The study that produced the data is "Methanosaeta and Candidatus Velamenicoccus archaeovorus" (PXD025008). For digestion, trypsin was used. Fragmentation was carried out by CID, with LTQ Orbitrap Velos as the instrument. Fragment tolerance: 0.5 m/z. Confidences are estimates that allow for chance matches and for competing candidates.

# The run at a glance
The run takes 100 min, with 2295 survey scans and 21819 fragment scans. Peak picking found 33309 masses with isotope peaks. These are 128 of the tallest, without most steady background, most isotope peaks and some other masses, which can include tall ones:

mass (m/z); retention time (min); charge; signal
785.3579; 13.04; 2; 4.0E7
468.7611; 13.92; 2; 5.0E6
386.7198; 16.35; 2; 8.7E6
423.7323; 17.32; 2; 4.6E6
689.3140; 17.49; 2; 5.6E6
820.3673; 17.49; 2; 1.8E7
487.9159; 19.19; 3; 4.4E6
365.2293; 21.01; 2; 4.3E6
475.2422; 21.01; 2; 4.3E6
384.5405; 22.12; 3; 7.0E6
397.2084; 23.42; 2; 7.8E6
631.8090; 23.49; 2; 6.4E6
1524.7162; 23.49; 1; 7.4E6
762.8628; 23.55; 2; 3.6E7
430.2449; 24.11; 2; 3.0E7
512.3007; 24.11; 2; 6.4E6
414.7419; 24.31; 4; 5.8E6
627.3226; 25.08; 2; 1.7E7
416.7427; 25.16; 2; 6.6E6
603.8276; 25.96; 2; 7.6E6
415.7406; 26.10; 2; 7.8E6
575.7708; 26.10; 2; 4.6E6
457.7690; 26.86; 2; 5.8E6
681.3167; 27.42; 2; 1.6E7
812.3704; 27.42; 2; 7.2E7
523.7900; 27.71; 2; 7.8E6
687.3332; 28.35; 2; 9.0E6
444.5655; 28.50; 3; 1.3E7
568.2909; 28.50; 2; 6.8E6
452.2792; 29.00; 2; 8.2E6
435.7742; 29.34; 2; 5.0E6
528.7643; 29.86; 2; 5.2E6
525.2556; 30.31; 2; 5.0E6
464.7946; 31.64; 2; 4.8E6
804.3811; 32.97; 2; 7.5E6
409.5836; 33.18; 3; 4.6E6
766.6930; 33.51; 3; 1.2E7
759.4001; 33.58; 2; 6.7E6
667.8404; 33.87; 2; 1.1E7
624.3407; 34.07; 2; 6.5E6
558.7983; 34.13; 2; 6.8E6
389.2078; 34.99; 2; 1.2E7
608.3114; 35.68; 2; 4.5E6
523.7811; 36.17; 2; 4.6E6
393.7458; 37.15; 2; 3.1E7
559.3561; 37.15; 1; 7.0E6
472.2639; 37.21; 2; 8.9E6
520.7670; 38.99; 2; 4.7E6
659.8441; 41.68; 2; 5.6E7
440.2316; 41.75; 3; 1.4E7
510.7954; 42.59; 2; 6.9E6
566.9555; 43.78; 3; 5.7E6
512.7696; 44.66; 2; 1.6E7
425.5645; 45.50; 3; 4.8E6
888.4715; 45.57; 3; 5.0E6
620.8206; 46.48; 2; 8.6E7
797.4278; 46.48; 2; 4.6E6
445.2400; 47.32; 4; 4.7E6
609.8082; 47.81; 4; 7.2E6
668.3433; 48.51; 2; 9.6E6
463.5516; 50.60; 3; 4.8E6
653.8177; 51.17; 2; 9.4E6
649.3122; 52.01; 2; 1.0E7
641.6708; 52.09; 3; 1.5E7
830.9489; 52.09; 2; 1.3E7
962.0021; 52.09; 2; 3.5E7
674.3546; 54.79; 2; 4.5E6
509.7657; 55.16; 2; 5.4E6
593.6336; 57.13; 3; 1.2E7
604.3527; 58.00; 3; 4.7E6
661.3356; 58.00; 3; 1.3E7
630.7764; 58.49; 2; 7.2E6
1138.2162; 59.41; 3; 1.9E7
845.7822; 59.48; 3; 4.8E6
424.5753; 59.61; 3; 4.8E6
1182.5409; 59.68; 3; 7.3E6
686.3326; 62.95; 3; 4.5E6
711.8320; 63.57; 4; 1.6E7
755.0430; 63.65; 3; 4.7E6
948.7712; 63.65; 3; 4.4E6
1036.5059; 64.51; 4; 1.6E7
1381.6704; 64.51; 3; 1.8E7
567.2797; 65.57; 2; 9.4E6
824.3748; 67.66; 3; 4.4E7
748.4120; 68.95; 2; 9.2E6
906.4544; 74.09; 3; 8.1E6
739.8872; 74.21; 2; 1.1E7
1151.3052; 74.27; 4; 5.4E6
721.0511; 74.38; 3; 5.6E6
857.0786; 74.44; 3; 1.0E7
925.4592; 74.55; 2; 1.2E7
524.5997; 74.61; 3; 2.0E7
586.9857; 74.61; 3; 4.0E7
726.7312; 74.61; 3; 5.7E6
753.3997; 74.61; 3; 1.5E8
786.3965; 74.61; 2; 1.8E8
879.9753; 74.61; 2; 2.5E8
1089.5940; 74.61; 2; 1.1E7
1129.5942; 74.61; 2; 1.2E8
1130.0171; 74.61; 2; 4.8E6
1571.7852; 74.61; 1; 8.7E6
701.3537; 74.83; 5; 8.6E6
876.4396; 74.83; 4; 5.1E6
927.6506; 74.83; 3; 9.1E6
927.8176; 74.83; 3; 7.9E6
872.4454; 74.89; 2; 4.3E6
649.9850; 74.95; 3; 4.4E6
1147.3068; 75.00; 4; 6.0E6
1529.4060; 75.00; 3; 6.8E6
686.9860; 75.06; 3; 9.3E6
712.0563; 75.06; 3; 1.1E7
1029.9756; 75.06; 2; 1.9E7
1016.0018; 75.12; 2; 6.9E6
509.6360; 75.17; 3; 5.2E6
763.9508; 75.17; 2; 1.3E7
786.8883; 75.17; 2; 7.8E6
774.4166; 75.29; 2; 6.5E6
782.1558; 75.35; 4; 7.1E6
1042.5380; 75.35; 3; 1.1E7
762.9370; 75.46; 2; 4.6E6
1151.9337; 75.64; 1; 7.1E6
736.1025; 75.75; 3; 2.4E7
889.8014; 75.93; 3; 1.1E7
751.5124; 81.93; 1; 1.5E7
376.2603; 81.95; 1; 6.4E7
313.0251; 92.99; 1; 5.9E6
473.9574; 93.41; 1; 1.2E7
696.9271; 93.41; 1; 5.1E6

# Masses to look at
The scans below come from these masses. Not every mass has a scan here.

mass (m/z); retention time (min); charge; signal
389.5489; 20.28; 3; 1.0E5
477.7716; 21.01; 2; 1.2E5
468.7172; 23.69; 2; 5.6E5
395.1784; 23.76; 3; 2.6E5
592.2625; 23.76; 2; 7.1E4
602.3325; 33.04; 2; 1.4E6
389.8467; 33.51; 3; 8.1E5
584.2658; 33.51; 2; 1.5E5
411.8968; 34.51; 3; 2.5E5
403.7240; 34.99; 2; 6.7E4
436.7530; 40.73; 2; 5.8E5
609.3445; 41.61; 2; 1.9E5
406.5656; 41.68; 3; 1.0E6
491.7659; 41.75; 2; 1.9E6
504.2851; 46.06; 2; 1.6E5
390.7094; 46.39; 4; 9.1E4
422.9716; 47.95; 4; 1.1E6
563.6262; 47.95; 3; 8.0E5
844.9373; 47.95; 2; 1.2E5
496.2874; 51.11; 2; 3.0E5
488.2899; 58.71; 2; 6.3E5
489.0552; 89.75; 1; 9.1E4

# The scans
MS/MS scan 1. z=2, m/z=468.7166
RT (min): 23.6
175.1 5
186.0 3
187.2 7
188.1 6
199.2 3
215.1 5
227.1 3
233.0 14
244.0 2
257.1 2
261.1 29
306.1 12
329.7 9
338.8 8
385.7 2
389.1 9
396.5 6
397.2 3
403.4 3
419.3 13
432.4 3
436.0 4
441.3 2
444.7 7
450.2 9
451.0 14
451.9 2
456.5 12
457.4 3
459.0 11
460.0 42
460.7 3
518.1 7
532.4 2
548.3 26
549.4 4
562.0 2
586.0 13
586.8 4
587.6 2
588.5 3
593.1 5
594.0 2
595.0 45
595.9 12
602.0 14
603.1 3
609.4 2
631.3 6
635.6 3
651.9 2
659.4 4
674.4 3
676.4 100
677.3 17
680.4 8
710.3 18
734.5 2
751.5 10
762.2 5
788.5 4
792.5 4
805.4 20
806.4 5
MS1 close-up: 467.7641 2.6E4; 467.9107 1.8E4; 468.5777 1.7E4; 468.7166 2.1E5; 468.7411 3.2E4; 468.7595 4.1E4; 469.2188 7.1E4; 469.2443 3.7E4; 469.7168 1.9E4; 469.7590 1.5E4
Possible sequences:
* MEQELMR (0.99)
Assignments:
ion	m/z
y1	175.1
y2	306.1
y3	419.3
y4	548.3
y5	676.4
y5(2+)	338.8
y6	805.4
b2	261.1
b3	389.1
b4	518.1
b5	631.3
y5-NH3	659.4
y5-H2O(2+)	329.7
y6-NH3	788.5
a2	233.0
p-H2O(2+)	460.0
y4 isotope	549.4
y5 isotope	677.3
y6 isotope	806.4

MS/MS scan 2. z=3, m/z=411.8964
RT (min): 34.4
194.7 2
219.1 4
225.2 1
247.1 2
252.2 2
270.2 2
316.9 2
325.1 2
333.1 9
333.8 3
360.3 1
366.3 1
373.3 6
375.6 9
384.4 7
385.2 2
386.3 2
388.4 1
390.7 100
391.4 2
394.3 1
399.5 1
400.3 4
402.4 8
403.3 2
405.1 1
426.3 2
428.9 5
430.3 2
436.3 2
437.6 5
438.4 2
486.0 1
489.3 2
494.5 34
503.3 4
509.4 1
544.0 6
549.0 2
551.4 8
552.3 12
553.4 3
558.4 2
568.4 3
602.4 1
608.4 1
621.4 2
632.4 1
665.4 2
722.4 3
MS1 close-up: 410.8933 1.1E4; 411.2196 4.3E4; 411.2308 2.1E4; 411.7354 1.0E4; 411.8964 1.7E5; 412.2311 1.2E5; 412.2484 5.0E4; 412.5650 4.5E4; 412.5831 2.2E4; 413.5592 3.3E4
Possible sequences:
* M[Oxidation]VLEIEDIKK (0.99)
Assignments:
ion	m/z
y3(2+)	194.7
y4	503.3
y5(2+)	316.9
y6(2+)	373.3
y8(2+)	494.5
y9(2+)	544.0
b4	489.3
a2	219.1

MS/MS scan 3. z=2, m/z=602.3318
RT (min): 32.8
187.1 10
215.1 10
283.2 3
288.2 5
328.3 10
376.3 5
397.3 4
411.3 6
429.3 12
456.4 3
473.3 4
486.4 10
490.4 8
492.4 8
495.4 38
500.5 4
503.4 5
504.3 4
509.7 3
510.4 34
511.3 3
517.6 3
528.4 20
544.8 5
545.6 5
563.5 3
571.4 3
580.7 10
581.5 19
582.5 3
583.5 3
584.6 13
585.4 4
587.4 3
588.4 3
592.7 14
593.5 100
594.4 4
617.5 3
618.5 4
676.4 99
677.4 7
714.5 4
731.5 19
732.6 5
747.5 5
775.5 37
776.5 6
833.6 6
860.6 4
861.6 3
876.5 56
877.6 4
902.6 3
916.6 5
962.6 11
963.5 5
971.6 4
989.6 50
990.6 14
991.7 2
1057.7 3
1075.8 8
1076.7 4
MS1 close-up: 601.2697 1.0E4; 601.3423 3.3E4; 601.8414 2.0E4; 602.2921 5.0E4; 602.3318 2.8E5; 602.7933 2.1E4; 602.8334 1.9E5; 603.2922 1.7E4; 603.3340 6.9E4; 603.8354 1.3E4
Possible sequences:
* TLLTVADNTGAK (0.99)
Assignments:
ion	m/z
y4	376.3
y5	490.4
y7	676.4
y8	775.5
y9	876.5
y10	989.6
y10(2+)	495.4
b2	215.1
b3	328.3
b4	429.3
b5	528.4
b7	714.5
b11	1057.7
y5-NH3	473.3
y6-H2O	587.4
y6-NH3	588.4
y10-H2O	971.6
y10-H2O(2+)	486.4
b4-H2O	411.3
b5-H2O	510.4
b6-H2O	581.5
a2	187.1
a5	500.5
p-H2O(2+)	593.5
b6-H2O isotope	582.5
y7 isotope	677.4
y8 isotope	776.5
y9 isotope	877.6
y10 isotope	990.6

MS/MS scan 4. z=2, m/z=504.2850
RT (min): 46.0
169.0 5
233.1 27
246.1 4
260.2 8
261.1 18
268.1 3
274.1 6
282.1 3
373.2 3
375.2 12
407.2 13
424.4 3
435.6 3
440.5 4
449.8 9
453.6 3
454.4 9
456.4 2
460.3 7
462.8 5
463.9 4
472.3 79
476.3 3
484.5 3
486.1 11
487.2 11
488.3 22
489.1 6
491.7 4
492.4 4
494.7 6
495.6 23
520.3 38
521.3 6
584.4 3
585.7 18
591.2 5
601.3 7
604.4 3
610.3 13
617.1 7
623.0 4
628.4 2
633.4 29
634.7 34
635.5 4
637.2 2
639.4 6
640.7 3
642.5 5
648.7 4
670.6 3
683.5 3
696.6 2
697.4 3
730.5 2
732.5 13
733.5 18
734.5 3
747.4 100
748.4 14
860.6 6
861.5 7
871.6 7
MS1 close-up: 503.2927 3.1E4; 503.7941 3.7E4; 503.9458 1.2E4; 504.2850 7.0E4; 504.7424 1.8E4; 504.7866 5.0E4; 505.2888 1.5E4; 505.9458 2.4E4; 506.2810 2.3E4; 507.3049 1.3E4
Possible sequences:
* M[Oxidation]INILM[Oxidation]IK (0.99)
Assignments:
ion	m/z
y2	260.2
y3	407.2
y4	520.3
y5	633.4
y6	747.4
b2	261.1
b3	375.2
b4	488.3
b5	601.3
b6	748.4
b7	861.5
b5-NH3	584.4
a2	233.1
a4	460.3
p-H2O(2+)	495.6
b4 isotope	489.1
y4 isotope	521.3

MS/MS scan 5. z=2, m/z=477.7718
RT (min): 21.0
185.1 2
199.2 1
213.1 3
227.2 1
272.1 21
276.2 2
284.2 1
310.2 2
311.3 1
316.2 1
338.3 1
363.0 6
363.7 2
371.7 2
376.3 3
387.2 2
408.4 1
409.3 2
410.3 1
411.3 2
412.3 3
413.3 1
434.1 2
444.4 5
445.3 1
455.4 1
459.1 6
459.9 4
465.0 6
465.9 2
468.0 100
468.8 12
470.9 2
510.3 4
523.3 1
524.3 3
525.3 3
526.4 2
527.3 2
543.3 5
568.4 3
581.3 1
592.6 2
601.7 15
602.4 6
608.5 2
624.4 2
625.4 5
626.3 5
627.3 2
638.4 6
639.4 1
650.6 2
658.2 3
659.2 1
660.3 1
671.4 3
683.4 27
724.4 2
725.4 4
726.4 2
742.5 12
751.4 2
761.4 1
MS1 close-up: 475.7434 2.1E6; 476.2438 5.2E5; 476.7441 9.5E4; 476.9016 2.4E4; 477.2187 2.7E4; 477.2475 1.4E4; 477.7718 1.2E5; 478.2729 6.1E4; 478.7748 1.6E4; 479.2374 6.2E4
Possible sequences:
* VIAQGVDPR (0.99)
Assignments:
ion	m/z
y2	272.1
y5	543.3
y6	671.4
y7	742.5
b2	213.1
b4	412.3
b6	568.4
b7	683.4
y7-NH3	725.4
a2	185.1
y7-NH3 isotope	726.4

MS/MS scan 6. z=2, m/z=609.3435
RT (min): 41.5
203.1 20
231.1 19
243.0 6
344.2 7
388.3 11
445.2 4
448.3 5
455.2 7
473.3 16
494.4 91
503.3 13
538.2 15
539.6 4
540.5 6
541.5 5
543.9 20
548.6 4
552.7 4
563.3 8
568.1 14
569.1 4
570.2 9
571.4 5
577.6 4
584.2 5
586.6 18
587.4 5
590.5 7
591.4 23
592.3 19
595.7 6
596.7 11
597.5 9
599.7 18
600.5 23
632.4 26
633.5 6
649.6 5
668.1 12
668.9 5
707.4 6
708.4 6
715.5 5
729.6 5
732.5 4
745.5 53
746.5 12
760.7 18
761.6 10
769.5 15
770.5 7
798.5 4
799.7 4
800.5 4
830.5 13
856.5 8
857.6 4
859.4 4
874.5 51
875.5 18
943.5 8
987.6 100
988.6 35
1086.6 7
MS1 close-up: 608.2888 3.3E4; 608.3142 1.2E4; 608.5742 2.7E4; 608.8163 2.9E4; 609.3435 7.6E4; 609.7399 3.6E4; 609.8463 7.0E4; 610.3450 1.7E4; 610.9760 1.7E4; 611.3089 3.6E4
Compared with scan 2, the neutral mass is about 15.99 Da lighter. Recurring here: that scan's y4, y8(2+) and y9(2+). Moved by the same mass: scan 2's b4 to 473.3.
Possible sequences:
* MVLEIEDIKK (0.99)
Assignments:
ion	m/z
y3	388.3
y4	503.3
y5	632.4
y6	745.5
y7	874.5
y8	987.6
y8(2+)	494.4
y9	1086.6
y9(2+)	543.9
b2	231.1
b3	344.2
b4	473.3
b6	715.5
b7	830.5
b8	943.5
y7-H2O	856.5
b4-H2O	455.2
a2	203.1
a4	445.2
p-H2O(2+)	600.5
y5 isotope	633.5
y6 isotope	746.5
y7 isotope	875.5
y8 isotope	988.6

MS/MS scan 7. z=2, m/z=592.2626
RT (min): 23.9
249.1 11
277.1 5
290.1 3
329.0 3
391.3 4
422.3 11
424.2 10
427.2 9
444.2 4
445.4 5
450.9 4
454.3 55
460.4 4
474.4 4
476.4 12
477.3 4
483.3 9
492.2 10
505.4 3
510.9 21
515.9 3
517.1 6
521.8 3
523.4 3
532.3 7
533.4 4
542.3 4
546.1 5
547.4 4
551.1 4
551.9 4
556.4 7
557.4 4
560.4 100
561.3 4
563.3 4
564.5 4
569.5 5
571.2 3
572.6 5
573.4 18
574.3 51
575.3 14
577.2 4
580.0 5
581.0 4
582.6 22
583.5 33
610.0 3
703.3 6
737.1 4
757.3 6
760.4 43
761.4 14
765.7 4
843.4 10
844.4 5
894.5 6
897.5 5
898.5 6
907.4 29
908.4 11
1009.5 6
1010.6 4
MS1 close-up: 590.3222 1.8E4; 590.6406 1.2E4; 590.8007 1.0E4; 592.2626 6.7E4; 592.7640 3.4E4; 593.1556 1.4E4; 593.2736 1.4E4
Possible sequences:
* YLM[Oxidation]GEFHDR (0.99)
Assignments:
ion	m/z
y2	290.1
y3	427.2
y4	574.3
y5	703.3
y6	760.4
y7	907.4
y7(2+)	454.3
y8(2+)	510.9
b2	277.1
b3	424.2
b6	757.3
b7	894.5
b8	1009.5
a2	249.1
p-H2O(2+)	583.5
y4 isotope	575.3
y6 isotope	761.4
y7 isotope	908.4
b8 isotope	1010.6

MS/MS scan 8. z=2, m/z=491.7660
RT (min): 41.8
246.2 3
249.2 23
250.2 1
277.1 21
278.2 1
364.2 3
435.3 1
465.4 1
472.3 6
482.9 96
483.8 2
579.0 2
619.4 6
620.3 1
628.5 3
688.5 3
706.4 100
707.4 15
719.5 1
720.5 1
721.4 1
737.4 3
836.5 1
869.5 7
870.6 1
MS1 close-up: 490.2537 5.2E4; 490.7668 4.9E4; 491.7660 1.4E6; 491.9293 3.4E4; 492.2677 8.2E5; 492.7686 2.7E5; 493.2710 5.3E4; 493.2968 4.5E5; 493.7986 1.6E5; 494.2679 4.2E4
Possible sequences:
* IYSFPEVK (0.95)
Assignments:
ion	m/z
y2	246.2
y4	472.3
y5	619.4
y6	706.4
y7	869.5
b2	277.1
b3	364.2
b6	737.4
b7	836.5
y6-H2O	688.5
a2	249.2
p-H2O(2+)	482.9
y5 isotope	620.3
y6 isotope	707.4
y7 isotope	870.6

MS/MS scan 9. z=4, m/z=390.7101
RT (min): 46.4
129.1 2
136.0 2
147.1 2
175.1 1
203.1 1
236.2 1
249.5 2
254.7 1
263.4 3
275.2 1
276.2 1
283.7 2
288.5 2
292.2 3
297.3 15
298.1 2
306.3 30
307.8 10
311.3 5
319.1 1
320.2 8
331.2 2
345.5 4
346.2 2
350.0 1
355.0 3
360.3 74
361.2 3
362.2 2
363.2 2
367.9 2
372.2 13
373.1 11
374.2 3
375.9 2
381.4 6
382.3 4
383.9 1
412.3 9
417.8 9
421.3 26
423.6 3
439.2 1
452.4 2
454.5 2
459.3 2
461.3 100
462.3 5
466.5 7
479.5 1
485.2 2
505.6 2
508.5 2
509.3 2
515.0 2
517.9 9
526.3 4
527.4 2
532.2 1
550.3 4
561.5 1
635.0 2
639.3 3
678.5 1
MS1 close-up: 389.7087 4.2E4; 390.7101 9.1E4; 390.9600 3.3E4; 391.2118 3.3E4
Possible sequences:
* YKFSISDMKELAK (0.99)
Assignments:
ion	m/z
y1	147.1
y6(2+)	360.3
y7(2+)	417.8
y8(2+)	461.3
y8(3+)	307.8
y9(2+)	517.9
b2	292.2
b4	526.3
b5	639.3
b5(2+)	320.2
b7(2+)	421.3
b7-H2O(2+)	412.3
b4 isotope	527.4

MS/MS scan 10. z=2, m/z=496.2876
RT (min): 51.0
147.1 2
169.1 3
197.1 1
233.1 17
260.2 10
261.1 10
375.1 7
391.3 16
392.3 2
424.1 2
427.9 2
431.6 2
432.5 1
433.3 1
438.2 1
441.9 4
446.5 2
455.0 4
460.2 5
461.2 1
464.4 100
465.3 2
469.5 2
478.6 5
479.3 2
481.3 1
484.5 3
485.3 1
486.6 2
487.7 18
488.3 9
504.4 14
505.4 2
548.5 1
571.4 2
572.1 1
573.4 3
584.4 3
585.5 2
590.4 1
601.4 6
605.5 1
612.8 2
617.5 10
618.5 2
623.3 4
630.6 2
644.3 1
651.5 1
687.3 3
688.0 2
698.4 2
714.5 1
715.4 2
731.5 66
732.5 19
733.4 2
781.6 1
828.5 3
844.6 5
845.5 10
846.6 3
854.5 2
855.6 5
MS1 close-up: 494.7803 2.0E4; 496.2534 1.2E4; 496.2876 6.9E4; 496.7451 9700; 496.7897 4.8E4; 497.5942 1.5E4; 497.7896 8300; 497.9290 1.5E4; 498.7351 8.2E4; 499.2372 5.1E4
Relative to scan 4, this peptide measures about 15.99 Da lighter. Shared peaks include scan 4's b2, b3, b4, b5 and y2. Shifted by that mass: that scan's b7 to 845.5, y3 to 391.3, y4 to 504.4, y5 to 617.5, y6 to 731.5.
Possible sequences:
* M[Oxidation]INILMIK (0.99)
Assignments:
ion	m/z
y1	147.1
y2	260.2
y3	391.3
y4	504.4
y5	617.5
y6	731.5
y7	844.6
b2	261.1
b3	375.1
b4	488.3
b5	601.4
b7	845.5
b5-NH3	584.4
b6-NH3	715.4
b7-NH3	828.5
a2	233.1
a5	573.4
p-H2O(2+)	487.7
y3 isotope	392.3
y4 isotope	505.4
y5 isotope	618.5
b7 isotope	846.6

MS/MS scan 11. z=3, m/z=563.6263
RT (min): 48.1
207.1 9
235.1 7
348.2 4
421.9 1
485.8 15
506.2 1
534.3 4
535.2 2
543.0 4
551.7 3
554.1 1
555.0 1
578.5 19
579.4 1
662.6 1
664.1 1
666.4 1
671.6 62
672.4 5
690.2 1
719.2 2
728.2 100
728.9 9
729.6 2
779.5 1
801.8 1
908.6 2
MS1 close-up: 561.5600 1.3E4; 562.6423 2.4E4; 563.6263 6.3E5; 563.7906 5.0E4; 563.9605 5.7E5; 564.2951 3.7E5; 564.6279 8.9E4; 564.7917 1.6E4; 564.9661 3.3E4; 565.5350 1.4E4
Possible sequences:
* SFLWALETEKEHAK (0.99)
Assignments:
ion	m/z
y9(2+)	543.0
y10(2+)	578.5
y11(2+)	671.6
y12(2+)	728.2
b2	235.1
b3	348.2
b4	534.3
a2	207.1
b4 isotope	535.2

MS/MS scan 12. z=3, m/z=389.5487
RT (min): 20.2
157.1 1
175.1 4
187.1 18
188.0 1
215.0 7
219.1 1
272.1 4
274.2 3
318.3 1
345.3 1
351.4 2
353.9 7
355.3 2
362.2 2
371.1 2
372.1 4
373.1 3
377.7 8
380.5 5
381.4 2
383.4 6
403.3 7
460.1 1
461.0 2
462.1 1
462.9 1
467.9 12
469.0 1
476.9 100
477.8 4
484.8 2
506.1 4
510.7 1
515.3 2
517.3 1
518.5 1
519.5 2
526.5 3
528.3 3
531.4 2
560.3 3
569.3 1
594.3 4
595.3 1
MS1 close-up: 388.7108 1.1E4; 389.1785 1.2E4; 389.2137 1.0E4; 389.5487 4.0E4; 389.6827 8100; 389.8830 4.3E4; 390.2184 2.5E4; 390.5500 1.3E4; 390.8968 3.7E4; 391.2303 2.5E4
Possible sequences:
* DVFVHHTAIK (0.90)
Assignments:
ion	m/z
y6(2+)	353.9
y7(2+)	403.3
y8(2+)	476.9
y9(2+)	526.5
b2	215.0
y8-H2O(2+)	467.9
a2	187.1

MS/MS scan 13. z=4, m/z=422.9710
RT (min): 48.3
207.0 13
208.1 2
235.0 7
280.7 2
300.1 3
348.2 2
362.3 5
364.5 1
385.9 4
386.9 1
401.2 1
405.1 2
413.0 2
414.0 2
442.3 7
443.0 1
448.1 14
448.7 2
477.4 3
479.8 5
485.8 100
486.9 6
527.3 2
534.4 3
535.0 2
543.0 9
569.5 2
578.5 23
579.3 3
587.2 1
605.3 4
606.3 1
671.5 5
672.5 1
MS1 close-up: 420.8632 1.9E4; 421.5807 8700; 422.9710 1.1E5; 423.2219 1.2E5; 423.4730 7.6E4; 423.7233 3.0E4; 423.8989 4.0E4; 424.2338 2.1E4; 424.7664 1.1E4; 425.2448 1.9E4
Same neutral mass as scan 11, in a different charge state and at about the same time. Recurring here: scan 11's b2, b4, y9(2+), y10(2+) and y11(2+).
Possible sequences:
* SFLWALETEKEHAK (0.90)
Assignments:
ion	m/z
y9(2+)	543.0
y10(2+)	578.5
y11(2+)	671.5
y11(3+)	448.1
y12(3+)	485.8
b2	235.0
b4	534.4
b5	605.3
y8-H2O(2+)	477.4
a2	207.0
b5 isotope	606.3

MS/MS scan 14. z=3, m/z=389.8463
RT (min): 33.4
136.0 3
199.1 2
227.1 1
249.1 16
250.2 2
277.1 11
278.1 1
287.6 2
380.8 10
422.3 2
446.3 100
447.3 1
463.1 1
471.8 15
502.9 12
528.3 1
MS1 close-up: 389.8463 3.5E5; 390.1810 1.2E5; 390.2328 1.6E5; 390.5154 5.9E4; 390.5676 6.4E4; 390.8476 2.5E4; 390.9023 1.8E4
Compared with scan 7, the neutral mass is about 15.99 Da lighter. Shared peaks include scan 7's b2. Shifted by that mass, divided by the ion's charge: scan 7's y7(2+) to 446.3, y8(2+) to 502.9.
Possible sequences:
* YLMGEFHDR (0.99)
Assignments:
ion	m/z
y4(2+)	287.6
y6(2+)	380.8
y7(2+)	446.3
y8(2+)	502.9
b2	277.1
a2	249.1

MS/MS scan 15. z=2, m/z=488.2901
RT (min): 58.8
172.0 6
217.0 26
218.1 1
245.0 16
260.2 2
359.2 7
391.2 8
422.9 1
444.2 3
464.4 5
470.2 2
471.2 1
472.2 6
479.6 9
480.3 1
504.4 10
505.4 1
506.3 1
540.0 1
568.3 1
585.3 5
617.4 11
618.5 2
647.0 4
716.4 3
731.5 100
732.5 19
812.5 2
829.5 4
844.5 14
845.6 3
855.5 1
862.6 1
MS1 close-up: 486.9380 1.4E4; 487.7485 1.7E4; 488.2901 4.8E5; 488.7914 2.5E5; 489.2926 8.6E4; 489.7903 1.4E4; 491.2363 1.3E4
Relative to scan 10, the neutral mass is about 16.00 Da lighter. Recurring here: scan 10's y2, y3, y4, y5, y6 and y7. Shifted by that mass: that scan's b2 to 245.0, b3 to 359.2, b4 to 472.2, b5 to 585.3, b7 to 829.5.
Possible sequences:
* MINILMIK (0.99)
Assignments:
ion	m/z
y2	260.2
y3	391.2
y4	504.4
y5	617.4
y6	731.5
y7	844.5
b2	245.0
b3	359.2
b4	472.2
b5	585.3
b6	716.4
b7	829.5
a2	217.0
a4	444.2
p-H2O(2+)	479.6
y4 isotope	505.4
y5 isotope	618.5
y6 isotope	732.5
y7 isotope	845.6

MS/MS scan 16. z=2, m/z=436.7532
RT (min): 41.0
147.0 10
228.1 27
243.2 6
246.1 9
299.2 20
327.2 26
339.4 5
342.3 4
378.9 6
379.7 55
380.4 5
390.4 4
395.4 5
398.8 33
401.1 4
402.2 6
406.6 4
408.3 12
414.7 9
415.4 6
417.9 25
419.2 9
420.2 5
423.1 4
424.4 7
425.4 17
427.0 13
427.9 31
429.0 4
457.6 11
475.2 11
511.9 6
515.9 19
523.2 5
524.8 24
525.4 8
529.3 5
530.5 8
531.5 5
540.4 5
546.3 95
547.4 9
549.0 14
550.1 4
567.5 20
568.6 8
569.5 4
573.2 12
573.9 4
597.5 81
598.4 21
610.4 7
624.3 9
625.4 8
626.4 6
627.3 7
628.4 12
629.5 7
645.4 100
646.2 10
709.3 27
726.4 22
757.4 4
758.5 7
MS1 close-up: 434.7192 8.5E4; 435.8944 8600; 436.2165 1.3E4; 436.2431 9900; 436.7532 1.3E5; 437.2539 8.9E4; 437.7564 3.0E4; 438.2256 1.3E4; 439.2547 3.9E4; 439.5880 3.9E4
Possible sequences:
* GGLVNWVK (0.90)
Assignments:
ion	m/z
y1	147.0
y2	246.1
y4	546.3
y5	645.4
y6	758.5
y6(2+)	379.7
y7(2+)	408.3
b3	228.1
b4	327.2
b6	627.3
b7	726.4
y4-NH3	529.3
b5-H2O	423.1
b6-NH3	610.4
b7-NH3	709.3
a4	299.2
p-H2O(2+)	427.9
y4 isotope	547.4
y5 isotope	646.2

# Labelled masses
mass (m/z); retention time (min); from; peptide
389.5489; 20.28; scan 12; DVFVHHTAIK
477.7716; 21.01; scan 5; VIAQGVDPR
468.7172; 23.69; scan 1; MEQELMR
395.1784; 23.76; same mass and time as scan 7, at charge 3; YLM[Oxidation]GEFHDR
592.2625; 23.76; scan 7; YLM[Oxidation]GEFHDR
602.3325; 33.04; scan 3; TLLTVADNTGAK
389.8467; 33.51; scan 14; YLMGEFHDR
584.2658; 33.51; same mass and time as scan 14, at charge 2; YLMGEFHDR
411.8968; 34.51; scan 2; M[Oxidation]VLEIEDIKK
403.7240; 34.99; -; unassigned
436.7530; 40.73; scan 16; GGLVNWVK
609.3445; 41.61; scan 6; MVLEIEDIKK
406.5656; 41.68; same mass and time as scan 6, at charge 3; MVLEIEDIKK
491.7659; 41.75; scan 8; IYSFPEVK
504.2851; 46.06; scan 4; M[Oxidation]INILM[Oxidation]IK
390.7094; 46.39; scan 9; YKFSISDMKELAK
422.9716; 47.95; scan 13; SFLWALETEKEHAK
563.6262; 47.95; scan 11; SFLWALETEKEHAK
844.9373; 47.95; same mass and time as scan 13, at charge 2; SFLWALETEKEHAK
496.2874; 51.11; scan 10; M[Oxidation]INILMIK
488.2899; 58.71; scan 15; MINILMIK
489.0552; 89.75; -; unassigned